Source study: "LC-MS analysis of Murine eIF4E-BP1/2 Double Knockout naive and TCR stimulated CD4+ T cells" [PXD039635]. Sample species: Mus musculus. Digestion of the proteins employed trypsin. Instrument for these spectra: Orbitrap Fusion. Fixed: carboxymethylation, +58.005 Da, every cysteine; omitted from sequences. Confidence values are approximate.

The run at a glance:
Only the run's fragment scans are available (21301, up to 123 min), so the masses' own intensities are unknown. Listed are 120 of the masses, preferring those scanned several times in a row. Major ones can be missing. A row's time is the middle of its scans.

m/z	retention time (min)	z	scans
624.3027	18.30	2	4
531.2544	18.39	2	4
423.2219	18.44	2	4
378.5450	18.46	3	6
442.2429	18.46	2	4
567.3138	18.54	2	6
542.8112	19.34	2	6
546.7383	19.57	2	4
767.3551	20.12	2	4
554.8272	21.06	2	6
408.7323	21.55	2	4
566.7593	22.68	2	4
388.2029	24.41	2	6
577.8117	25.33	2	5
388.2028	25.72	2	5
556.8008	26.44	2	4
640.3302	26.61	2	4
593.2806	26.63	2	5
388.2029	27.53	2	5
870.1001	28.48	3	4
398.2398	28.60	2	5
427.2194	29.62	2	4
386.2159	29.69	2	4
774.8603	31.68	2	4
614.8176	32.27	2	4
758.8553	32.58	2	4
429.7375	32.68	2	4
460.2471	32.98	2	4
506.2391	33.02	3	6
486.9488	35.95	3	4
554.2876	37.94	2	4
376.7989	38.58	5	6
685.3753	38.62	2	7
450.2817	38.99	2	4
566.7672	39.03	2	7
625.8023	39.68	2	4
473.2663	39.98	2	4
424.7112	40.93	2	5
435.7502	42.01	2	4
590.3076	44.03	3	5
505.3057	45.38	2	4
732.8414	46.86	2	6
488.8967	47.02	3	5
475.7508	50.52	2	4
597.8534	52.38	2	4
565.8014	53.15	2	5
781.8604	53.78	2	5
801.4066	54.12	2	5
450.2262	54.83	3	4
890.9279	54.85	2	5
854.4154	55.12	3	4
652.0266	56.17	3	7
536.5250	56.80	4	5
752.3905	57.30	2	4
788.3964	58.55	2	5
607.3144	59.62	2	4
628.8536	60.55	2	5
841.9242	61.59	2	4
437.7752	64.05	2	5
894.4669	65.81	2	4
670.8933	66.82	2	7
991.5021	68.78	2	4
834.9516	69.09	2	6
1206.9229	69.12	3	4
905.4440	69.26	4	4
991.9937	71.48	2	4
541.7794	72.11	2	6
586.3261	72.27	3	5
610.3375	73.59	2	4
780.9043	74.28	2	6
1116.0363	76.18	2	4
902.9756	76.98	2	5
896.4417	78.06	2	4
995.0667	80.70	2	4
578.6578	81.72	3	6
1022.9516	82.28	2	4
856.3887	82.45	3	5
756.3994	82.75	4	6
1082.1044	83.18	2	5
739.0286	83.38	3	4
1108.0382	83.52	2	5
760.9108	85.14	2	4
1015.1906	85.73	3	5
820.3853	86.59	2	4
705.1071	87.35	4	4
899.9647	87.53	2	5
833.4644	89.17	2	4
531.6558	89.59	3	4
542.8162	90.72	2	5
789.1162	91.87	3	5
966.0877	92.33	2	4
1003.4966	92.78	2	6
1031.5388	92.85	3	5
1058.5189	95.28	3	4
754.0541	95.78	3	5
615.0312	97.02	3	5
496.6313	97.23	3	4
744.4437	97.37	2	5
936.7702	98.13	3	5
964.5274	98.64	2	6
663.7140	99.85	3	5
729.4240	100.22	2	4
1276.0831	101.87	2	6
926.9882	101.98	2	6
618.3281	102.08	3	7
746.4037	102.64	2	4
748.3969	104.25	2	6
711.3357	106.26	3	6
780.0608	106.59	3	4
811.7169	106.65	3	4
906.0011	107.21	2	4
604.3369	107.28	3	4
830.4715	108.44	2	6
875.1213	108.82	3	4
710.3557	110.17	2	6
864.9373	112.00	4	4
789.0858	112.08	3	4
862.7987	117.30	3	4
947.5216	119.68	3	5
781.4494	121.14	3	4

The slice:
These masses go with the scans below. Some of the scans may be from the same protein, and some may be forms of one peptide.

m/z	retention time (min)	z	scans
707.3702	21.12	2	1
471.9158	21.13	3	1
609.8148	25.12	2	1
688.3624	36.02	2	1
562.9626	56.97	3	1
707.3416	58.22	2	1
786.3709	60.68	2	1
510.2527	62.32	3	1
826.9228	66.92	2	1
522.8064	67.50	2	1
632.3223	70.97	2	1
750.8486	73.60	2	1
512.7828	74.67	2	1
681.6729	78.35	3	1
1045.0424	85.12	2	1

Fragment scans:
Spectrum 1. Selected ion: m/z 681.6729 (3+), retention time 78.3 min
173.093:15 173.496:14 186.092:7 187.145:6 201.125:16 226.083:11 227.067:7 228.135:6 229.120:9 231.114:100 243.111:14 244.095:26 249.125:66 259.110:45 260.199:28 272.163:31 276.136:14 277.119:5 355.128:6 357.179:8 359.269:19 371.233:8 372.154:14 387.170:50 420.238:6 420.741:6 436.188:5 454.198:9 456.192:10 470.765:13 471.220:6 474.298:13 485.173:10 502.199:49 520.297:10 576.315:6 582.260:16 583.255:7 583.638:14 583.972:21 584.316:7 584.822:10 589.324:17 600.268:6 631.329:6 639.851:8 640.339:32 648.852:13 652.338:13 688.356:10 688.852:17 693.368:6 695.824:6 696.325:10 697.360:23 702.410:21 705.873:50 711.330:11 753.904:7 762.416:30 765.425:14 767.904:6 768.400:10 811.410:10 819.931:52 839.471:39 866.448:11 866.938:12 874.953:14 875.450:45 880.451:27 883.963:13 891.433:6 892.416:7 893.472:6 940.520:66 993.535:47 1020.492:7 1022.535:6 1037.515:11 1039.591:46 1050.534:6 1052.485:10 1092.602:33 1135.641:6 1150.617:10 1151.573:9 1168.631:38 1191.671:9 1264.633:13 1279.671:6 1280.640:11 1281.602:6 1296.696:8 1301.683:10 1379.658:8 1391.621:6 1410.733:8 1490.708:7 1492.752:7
Assignment: EFQDLNQEVTHLDDVLK (confident, 99%)
From: Rho family-interacting cell polarization regulator 2 (Ripor2, Q80U16)
Fragment ions:
249.125: a2
940.520: y8
819.931: y14^2
387.170: b3-H2O
705.873: y12^2
502.199: b4-H2O
1039.591: y9
259.110: b2-H2O
875.450: y15-NH3^2
839.471: y7
1168.631: y10
640.339: y11-NH3^2
762.416: y13^2
260.199: y2
244.095: internal-QD
697.360: y12-NH3^2
702.410: y6
359.269: y3
589.324: y5
201.125: internal-VT
243.111: internal-NQ
276.136: internal-FQ
874.953: y15-H2O^2
372.154: internal-NQE
883.963: y15^2
470.765: y8^2
474.298: y4
648.852: y11^2
584.822: y10^2
520.297: y9^2
811.410: y14-NH3^2
1150.617: y10-H2O
229.120: internal-DL
1296.696: y11
357.179: internal-QDL
1410.733: y12
639.851: y11-H2O^2
753.904: y13-NH3^2
892.416: b15^2
1279.671: y11-NH3
228.135: internal-LN
420.741: y7^2 M+1
576.315: y10-NH3^2
420.238: y7^2
277.119: b2

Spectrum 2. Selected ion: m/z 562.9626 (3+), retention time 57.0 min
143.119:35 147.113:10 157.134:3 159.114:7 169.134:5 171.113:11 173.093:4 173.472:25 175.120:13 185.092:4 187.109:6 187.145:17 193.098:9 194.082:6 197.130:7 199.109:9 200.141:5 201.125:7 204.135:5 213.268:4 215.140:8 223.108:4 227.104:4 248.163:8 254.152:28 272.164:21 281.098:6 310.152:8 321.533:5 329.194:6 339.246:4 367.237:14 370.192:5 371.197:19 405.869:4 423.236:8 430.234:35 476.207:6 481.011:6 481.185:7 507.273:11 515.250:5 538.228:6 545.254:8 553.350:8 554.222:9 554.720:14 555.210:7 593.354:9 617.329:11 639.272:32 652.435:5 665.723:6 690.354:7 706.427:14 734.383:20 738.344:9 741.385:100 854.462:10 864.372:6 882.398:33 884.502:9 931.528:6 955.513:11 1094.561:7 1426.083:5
Assignment: GLATHILVGSVTCETK (confident, 98%)
From: Rho family-interacting cell polarization regulator 2 (Ripor2, Q80U16)
Fragment ions:
143.119: a2
882.398: y8
639.272: y5
706.427: b7
171.113: b2
147.113: y1
593.354: b6
738.344: y6
248.163: y2
423.236: internal-LATH
310.152: internal-ATH
1094.561: y10
864.372: y8-H2O
931.528: b10-H2O
538.228: y4

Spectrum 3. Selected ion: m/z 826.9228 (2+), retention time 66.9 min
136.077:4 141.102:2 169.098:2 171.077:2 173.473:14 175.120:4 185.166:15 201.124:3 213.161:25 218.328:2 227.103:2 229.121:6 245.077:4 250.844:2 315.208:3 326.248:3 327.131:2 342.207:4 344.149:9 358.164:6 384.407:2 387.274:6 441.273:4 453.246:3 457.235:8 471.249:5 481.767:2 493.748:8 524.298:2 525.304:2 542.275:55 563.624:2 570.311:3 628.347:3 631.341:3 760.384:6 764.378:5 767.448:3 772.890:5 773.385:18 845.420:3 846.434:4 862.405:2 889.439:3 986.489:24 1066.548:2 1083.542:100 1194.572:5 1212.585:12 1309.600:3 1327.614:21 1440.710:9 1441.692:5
Assignment: VLLDEPPEEEDVLR (confident, 99%)
From: Testis development-related protein (Tdrp, Q8C5P7)
Fragment ions:
1083.542: y9
542.275: y9^2
213.161: b2
986.489: y8
1327.614: y11
185.166: a2
1212.585: y10
344.149: internal-EDV
1440.710: y12
457.235: internal-EDVL
493.748: y8^2
358.164: internal-LDE
229.121: internal-LD
387.274: y3
760.384: y6
471.249: internal-LLDE
1194.572: y10-H2O
342.207: internal-LLD
441.273: b4
245.077: internal-DE
175.120: y1
1309.600: y11-H2O
326.248: b3
631.341: y5
889.439: y7
201.124: internal-LD-CO
570.311: b5
227.103: internal-EP

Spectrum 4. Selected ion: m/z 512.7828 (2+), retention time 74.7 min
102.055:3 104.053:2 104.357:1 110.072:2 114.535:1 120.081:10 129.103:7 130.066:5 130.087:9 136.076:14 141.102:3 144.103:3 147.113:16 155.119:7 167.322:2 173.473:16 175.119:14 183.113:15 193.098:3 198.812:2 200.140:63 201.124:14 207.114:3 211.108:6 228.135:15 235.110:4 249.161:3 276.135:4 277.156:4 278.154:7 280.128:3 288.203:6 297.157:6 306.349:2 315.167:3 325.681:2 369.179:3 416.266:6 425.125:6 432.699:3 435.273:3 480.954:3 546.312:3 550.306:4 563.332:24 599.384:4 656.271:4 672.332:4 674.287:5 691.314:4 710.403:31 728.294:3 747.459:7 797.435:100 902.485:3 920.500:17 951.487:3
Assignment: NLSFFQLR (confident, 99%)
From: Inhibitor of nuclear factor kappa-B kinase subunit beta (Ikbkb, O88351)
Fragment ions:
797.435: y6
200.140: a2
710.403: y5
563.332: y4
183.113: internal-LS-H2O
228.135: b2
175.119: y1
201.124: internal-LS
120.081: Imm-F
211.108: b2-NH3
288.203: y2
297.157: b3-H2O
416.266: y3
276.135: internal-FQ
235.110: internal-SF
315.167: b3
207.114: internal-SF-CO

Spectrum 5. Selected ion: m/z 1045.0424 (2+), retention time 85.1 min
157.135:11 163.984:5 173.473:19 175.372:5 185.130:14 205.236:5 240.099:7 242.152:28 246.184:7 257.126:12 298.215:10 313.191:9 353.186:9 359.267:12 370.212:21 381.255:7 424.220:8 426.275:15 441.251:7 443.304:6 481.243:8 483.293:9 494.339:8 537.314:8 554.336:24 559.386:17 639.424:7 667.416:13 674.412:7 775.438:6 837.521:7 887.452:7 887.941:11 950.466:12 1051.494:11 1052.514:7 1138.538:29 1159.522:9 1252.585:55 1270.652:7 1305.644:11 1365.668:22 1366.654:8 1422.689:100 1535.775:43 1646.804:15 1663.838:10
Assignment: AILQQLGLNSTCDDSILVK (confident, 99%)
From: Hexokinase-1 (Hk1, P17710)
Fragment ions:
1422.689: y13
1252.585: y11
1535.775: y14
1138.538: y10
242.152: internal-LQ
554.336: b5
1365.668: y12
370.212: internal-LQQ
559.386: y5
426.275: b4
1646.804: y15-NH3
185.130: b2
667.416: b6
359.267: y3
257.126: internal-QQ
950.466: y8
157.135: a2
887.941: y16-NH3^2
1051.494: y9
298.215: b3
1663.838: y15
483.293: internal-ILQQ
537.314: b5-NH3
887.452: y16-H2O^2
639.424: a6
837.521: b8
246.184: y2
674.412: y6

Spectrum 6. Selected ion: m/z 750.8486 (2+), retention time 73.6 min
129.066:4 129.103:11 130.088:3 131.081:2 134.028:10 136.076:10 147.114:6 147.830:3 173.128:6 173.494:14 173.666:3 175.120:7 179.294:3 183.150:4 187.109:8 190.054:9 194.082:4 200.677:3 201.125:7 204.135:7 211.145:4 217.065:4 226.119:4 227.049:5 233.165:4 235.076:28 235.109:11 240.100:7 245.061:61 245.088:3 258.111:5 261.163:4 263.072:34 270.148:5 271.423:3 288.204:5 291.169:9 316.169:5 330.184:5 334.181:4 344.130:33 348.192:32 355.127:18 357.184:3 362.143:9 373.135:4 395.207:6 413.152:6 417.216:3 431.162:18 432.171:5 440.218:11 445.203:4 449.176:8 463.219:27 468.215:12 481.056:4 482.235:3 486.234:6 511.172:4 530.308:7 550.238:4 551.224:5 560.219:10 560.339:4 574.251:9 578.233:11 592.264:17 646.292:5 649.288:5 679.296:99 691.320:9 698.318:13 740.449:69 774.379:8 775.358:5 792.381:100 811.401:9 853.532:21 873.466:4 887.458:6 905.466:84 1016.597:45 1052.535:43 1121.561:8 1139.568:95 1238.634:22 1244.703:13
Assignment: CTVSFLLSEDGSGK (confident, 99%)
From: Hexokinase-1 (Hk1, P17710)
Fragment ions:
792.381: y8
679.296: y7
1139.568: y11
905.466: y9
245.061: b2-H2O
1052.535: y10
263.072: b2
344.130: b3-H2O
348.192: y4
235.076: a2
463.219: y5
1238.634: y12
431.162: b4-H2O
592.264: y6
129.103: y1-H2O
235.109: internal-SF
578.233: b5-H2O
134.028: a1
691.320: b6-H2O
291.169: y3
362.143: b3
574.251: y6-H2O
774.379: y8-H2O
187.109: y2-NH3
449.176: b4
1121.561: y11-H2O
201.125: internal-TV
204.135: y2
147.114: y1
887.458: y9-H2O
173.128: internal-TV-CO
316.169: internal-VSF-H2O
330.184: y4-H2O
775.358: y8-NH3
445.203: y5-H2O
233.165: internal-FL-CO
261.163: internal-FL
334.181: internal-VSF
130.088: y1-NH3
Probable co-eluting peptide: EQDIYLPIANVAR, charge 2, m/z 751.40; its peaks: y1 175.120, b2 258.111, y5 530.308, b5 649.288, y7 740.449, y8 853.532, y9 1016.597, y11 1244.703

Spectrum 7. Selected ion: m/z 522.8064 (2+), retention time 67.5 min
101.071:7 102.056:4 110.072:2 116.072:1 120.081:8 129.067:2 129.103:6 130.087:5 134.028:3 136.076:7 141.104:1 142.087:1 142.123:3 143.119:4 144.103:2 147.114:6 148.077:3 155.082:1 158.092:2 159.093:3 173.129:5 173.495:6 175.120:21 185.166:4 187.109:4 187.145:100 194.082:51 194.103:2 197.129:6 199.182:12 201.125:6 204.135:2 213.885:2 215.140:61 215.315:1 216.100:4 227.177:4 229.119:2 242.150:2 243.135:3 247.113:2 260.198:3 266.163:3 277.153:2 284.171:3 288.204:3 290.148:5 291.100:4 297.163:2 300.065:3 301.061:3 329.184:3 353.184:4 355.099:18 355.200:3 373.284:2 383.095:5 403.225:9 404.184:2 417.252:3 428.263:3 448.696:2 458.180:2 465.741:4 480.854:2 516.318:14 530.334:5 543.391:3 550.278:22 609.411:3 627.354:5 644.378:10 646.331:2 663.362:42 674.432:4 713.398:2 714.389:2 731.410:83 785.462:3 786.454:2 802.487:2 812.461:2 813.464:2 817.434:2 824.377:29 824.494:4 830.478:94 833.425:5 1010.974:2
Assignment: TLVSQILDR (confident, 99%)
From: Rho family-interacting cell polarization regulator 2 (Ripor2, Q80U16)
Fragment ions:
187.145: a2
830.478: y7
731.410: y6
215.140: b2
175.120: y1
516.318: y4
199.182: internal-IL-CO
644.378: y5
101.071: Imm-Q
197.129: b2-H2O
201.125: internal-LD-CO
627.354: y5-NH3
290.148: y2
187.109: internal-VS
216.100: internal-SQ
227.177: internal-IL
329.184: internal-SQI
714.389: y6-NH3
713.398: y6-H2O
158.092: y1-NH3
229.119: internal-LD
812.461: y7-H2O
242.150: internal-QI

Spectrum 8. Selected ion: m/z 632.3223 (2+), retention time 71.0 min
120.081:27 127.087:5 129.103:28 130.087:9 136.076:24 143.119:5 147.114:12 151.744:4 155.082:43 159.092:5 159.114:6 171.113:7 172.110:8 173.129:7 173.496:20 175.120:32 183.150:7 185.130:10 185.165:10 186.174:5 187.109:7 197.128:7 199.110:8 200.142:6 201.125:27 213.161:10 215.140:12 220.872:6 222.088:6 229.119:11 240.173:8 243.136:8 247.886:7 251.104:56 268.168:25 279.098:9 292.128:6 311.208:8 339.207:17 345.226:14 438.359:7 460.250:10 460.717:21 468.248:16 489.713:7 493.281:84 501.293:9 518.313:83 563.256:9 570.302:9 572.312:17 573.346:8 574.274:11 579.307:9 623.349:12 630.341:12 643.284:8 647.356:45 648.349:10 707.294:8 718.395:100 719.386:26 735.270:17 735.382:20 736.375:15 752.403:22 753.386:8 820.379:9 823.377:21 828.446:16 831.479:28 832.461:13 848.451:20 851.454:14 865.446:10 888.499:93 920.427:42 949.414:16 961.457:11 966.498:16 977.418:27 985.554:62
Assignment: DYPGLAEPVFR (confident, 99%)
From: Rho family-interacting cell polarization regulator 2 (Ripor2, Q80U16)
Fragment ions:
718.395: y6
888.499: y8
493.281: y9^2
518.313: y4
985.554: y9
251.104: a2
647.356: y5
155.082: internal-PG
175.120: y1
831.479: y7
120.081: Imm-F
268.168: internal-PGL
136.076: Imm-Y
339.207: internal-PGLA
468.248: internal-PGLAE
185.130: internal-LA
279.098: b2
197.128: internal-PV
171.113: internal-GL
143.119: internal-GL-CO
127.087: internal-PG-CO

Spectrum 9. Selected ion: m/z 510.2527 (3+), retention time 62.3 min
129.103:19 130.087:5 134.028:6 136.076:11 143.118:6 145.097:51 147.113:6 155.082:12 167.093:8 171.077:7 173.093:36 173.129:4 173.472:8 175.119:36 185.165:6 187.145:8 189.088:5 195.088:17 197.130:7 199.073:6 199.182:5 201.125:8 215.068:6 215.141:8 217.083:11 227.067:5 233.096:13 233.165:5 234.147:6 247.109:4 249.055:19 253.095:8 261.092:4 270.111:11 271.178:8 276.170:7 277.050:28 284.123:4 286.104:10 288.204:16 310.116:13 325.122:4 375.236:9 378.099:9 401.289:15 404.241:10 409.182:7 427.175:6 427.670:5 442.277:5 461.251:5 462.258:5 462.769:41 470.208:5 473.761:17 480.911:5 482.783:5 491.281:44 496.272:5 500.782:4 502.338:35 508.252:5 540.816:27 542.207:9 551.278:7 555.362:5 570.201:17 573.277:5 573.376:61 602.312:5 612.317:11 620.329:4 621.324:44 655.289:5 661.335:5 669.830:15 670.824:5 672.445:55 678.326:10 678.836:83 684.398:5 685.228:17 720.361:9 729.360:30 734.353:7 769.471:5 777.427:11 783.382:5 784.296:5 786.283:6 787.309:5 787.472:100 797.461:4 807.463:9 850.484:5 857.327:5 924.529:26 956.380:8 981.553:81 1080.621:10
Assignment: ATDCVGHDVATLLR (confident, 99%)
From: Hexokinase-1 (Hk1, P17710)
Fragment ions:
787.472: y7
678.836: y12^2
981.553: y9
573.376: y5
672.445: y6
145.097: a2
491.281: y9^2
621.324: y11^2
462.769: y8^2
173.093: b2
175.119: y1
502.338: y4
729.360: y13^2
277.050: internal-DC
540.816: y10^2
924.529: y8
249.055: internal-DC-CO
195.088: internal-GH
288.204: y2
669.830: y12-H2O^2
401.289: y3
310.116: internal-GHD
233.096: internal-CV-CO
155.082: b2-H2O
217.083: internal-TD
270.111: b3-H2O
612.317: y11-H2O^2
1080.621: y10
378.099: internal-TDC
720.361: y13-H2O^2
253.095: internal-HD
187.145: internal-TL-CO
271.178: y2-NH3
956.380: b9
215.141: internal-TL
167.093: internal-GH-CO
409.182: internal-VGHD
197.130: internal-TL-H2O
199.073: internal-TD-H2O
555.362: y5-H2O
189.088: internal-TD-CO
261.092: internal-CV

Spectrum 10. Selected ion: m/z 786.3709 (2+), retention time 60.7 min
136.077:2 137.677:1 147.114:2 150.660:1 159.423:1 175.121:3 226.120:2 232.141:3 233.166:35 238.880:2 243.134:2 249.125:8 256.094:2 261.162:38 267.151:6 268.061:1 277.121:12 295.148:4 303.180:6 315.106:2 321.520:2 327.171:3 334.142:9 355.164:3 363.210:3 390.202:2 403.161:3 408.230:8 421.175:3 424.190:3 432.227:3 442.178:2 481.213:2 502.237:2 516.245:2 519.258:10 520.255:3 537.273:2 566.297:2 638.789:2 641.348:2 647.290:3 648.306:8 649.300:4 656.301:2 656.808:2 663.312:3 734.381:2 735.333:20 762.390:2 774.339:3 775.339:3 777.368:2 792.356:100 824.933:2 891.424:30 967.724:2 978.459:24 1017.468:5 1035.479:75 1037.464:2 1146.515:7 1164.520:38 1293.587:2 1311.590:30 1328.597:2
Assignment: LFFEGSVGSESEAGR (confident, 99%)
From: Rho family-interacting cell polarization regulator 2 (Ripor2, Q80U16)
Fragment ions:
792.356: y8
1035.479: y11
1164.520: y12
261.162: b2
233.166: a2
891.424: y9
1311.590: y13
978.459: y10
735.333: y7
277.121: internal-FE
519.258: y5
334.142: internal-FEG
249.125: internal-FE-CO
408.230: b3
648.306: y6
1146.515: y12-H2O
303.180: y3
267.151: internal-FF-CO
1017.468: y11-H2O
295.148: internal-FF
775.339: y8-NH3
232.141: y2
424.190: internal-FFE
663.312: b6-H2O
774.339: y8-H2O
421.175: internal-FEGS
175.121: y1
432.227: y4
647.290: y13-H2O^2
762.390: b7-H2O
1293.587: y13-H2O
656.808: y13^2 M+1
537.273: b4
502.237: y5-NH3
777.368: parent-H2O^2
656.301: y13^2
481.213: y10-NH3^2

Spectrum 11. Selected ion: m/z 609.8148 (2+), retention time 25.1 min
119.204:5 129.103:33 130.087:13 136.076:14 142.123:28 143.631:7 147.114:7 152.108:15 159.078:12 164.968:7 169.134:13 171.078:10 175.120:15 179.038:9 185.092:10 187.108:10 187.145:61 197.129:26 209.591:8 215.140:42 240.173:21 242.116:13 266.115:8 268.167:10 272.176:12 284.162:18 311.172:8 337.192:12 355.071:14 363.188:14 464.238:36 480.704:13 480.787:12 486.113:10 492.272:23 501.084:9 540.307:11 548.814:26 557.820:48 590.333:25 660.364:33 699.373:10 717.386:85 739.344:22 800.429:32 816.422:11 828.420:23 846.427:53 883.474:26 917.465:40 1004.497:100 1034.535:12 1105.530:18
Assignment: LTSAEGPVTTDK (confident, 99%)
From: Rho family-interacting cell polarization regulator 2 (Ripor2, Q80U16)
Fragment ions:
1004.497: y10
717.386: y7
187.145: a2
846.427: y8
215.140: b2
917.465: y9
464.238: y4
129.103: y1-H2O
660.364: y6
197.129: b2-H2O
828.420: y8-H2O
284.162: b3-H2O
1105.530: y11
363.188: y3
130.087: y1-NH3
159.078: internal-SA
699.373: y7-H2O
147.114: y1

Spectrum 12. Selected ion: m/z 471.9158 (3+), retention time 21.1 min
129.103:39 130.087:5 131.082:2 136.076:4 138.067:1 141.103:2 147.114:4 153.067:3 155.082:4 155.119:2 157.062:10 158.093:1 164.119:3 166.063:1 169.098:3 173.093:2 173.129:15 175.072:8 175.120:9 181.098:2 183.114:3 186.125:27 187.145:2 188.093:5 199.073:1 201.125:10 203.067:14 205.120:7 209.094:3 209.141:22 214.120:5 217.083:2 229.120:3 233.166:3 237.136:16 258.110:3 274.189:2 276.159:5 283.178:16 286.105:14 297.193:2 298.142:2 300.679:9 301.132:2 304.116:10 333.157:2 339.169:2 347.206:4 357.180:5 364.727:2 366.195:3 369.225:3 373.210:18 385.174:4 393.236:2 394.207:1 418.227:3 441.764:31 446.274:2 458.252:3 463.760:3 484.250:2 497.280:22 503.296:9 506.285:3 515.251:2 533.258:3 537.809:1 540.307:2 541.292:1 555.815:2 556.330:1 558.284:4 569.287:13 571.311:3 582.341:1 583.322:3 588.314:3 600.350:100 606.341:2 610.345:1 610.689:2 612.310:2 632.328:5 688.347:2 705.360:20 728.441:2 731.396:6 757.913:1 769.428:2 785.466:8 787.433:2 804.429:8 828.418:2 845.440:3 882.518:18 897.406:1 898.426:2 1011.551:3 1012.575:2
Assignment: SDTVEPGKPGVATR (confident, 99%)
From: Rho family-interacting cell polarization regulator 2 (Ripor2, Q80U16)
Fragment ions:
600.350: y6
441.764: y9^2
186.125: internal-GK
497.280: y10-H2O^2
882.518: y9
283.178: internal-PGK
173.129: internal-TV-CO
286.105: b3-H2O
203.067: b2
201.125: internal-TV
304.116: b3
300.679: y6^2
175.120: y1
503.296: y5
785.466: y8
175.072: a2
155.082: internal-PG
385.174: b4-H2O
347.206: y3
183.114: internal-TV-H2O
506.285: y10^2
229.120: internal-VE
583.322: y6-NH3
606.341: y12^2
217.083: internal-DT
446.274: y4
728.441: y7
364.727: y7^2
173.093: internal-AT
393.236: y8^2
555.815: y11^2
158.093: y1-NH3
199.073: internal-DT-H2O
582.341: y6-H2O
Probable co-eluting peptide: VNVVEQEK, charge 2, m/z 472.76; its peaks: y1 147.114, b2 214.120, y2 276.159, y4 533.258, y5 632.328, y6 731.396, y7 845.440

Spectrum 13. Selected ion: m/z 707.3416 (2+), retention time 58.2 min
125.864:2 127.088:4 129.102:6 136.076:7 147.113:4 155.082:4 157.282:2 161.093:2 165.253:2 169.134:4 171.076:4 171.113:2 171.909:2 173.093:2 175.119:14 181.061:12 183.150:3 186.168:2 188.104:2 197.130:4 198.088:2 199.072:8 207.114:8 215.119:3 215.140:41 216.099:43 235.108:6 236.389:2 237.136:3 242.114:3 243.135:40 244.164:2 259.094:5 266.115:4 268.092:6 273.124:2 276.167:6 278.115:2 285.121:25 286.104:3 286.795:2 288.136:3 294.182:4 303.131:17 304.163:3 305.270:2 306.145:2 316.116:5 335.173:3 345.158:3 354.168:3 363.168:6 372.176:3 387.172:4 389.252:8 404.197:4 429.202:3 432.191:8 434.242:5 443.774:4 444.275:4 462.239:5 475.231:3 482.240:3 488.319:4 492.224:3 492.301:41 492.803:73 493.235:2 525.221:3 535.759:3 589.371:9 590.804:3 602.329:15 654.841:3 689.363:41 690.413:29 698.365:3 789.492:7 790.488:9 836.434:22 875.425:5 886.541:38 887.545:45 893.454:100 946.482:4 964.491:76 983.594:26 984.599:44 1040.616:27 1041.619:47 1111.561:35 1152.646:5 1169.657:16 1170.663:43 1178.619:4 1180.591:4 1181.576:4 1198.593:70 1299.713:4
Assignment: SQSFAGFSGLQER (confident, 99%)
From: Rho family-interacting cell polarization regulator 2 (Ripor2, Q80U16)
Fragment ions:
893.454: y8
964.491: y9
1198.593: y11
216.099: b2
689.363: y6
1111.561: y10
285.121: b3-H2O
836.434: y7
303.131: b3
602.329: y5
175.119: y1
432.191: b4-H2O
199.072: b2-NH3
363.168: internal-QSF
946.482: y9-H2O
1180.591: y11-H2O
1181.576: y11-NH3
345.158: internal-QSF-H2O
286.104: b3-NH3
288.136: internal-SFA-H2O
304.163: y2
306.145: internal-SFA
188.104: a2
198.088: b2-H2O
Probable co-eluting peptide: LEEGPPVTTVLTR, charge 2, m/z 706.39; its peaks: b2 243.135, y2 276.167, b3 372.176, y3 389.252, b4 429.202, y4 488.319, y5 589.371, y7 789.492, y8 886.541, y9 983.594, y10 1040.616, y11 1169.657

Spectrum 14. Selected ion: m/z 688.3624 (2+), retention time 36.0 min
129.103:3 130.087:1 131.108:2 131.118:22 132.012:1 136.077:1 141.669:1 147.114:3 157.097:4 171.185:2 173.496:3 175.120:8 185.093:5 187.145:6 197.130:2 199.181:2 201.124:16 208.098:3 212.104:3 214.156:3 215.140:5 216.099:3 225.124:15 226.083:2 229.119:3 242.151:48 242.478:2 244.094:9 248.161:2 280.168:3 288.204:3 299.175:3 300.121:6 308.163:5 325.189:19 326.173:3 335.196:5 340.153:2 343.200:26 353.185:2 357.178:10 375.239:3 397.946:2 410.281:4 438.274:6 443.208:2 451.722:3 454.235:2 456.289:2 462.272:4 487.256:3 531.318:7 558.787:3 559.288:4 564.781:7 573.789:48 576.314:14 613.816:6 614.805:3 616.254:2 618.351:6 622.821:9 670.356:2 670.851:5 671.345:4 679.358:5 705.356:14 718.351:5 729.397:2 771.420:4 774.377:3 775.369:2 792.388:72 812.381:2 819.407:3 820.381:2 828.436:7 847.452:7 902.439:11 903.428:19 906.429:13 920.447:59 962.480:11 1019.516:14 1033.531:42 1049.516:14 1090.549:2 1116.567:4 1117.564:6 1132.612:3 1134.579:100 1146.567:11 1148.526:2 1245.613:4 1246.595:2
Assignment: LQTLQSENSSLR (confident, 99%)
From: ARF GTPase-activating protein GIT2 (Git2, Q9JLQ2)
Fragment ions:
1134.579: y10
792.388: y7
920.447: y8
242.151: b2
1033.531: y9
343.200: b3
903.428: y8-NH3
325.189: b3-H2O
201.124: internal-SL
225.124: b2-NH3
705.356: y6
576.314: y5
902.439: y8-H2O
622.821: y11-H2O^2
244.094: internal-EN
175.120: y1
438.274: b4-H2O
1117.564: y10-NH3
187.145: internal-TL-CO
215.140: internal-TL
679.358: parent-H2O^2
1116.567: y10-H2O
462.272: y4
559.288: y5-NH3
1245.613: y11-NH3
451.722: y8-H2O^2
216.099: internal-QS
375.239: y3
326.173: b3-NH3
774.377: y7-H2O
288.204: y2
214.156: a2
558.787: y10-H2O^2
226.083: internal-EN-H2O
456.289: b4
775.369: y7-NH3
353.185: y6^2
197.130: internal-TL-H2O
Probable co-eluting peptide: DIPSDTQSPVSTK, charge 2, m/z 687.84; its peaks: y1 147.114, b2 229.119, y2 248.161, y3 335.196, y5 531.318, y6 618.351, y8 847.452, y9 962.480, y10 1049.516, y11 1146.567

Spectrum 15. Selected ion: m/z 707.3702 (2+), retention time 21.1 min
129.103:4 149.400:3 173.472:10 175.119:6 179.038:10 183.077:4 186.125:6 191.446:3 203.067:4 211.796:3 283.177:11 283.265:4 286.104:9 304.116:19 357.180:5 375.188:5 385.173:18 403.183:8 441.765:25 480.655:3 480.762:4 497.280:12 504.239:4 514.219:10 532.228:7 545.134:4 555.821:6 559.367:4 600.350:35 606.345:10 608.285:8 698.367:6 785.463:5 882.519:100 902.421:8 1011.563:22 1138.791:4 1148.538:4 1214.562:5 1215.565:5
Same neutral mass as scan 12, in a different charge state and at about the same time. Shared peaks include that scan's b3, y1, y6, y8, y9, y9^2, y11^2 and y12^2.
Assignment: SDTVEPGKPGVATR (confident, 99%)
From: Rho family-interacting cell polarization regulator 2 (Ripor2, Q80U16)
Fragment ions:
882.519: y9
600.350: y6
441.765: y9^2
1011.563: y10
304.116: b3
385.173: b4-H2O
497.280: y10-H2O^2
283.177: internal-PGK
514.219: b5-H2O
606.345: y12^2
286.104: b3-H2O
403.183: b4
532.228: b5
186.125: internal-GK
175.119: y1
555.821: y11^2
698.367: parent-H2O^2
785.463: y8
375.188: a4
203.067: b2

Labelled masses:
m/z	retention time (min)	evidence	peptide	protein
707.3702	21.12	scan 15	SDTVEPGKPGVATR	Ripor2
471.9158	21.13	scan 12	SDTVEPGKPGVATR	Ripor2
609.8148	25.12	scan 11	LTSAEGPVTTDK	Ripor2
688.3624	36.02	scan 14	LQTLQSENSSLR	Git2
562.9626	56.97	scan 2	GLATHILVGSVTCETK	Ripor2
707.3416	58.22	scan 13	SQSFAGFSGLQER	Ripor2
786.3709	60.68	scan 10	LFFEGSVGSESEAGR	Ripor2
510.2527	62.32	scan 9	ATDCVGHDVATLLR	Hk1
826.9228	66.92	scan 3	VLLDEPPEEEDVLR	Tdrp
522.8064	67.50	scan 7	TLVSQILDR	Ripor2
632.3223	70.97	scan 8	DYPGLAEPVFR	Ripor2
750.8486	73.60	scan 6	CTVSFLLSEDGSGK	Hk1
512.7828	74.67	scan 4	NLSFFQLR	Ikbkb
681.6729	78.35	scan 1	EFQDLNQEVTHLDDVLK	Ripor2
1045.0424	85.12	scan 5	AILQQLGLNSTCDDSILVK	Hk1

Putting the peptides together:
- Scans 1, 2, 7, 8, 10, 11, 12, 13 and 15: 8 peptides of Rho family-interacting cell polarization regulator 2 (Ripor2, Q80U16). These scans cover residues 44-56, 297-312, 521-534, 580-606, 633-649 and 859-878 of its 1078 residues.
- Scans 5, 6 and 9: 3 peptides of Hexokinase-1 (Hk1, P17710). These scans cover residues 681-694, 858-876 and 942-955 of its 974 residues.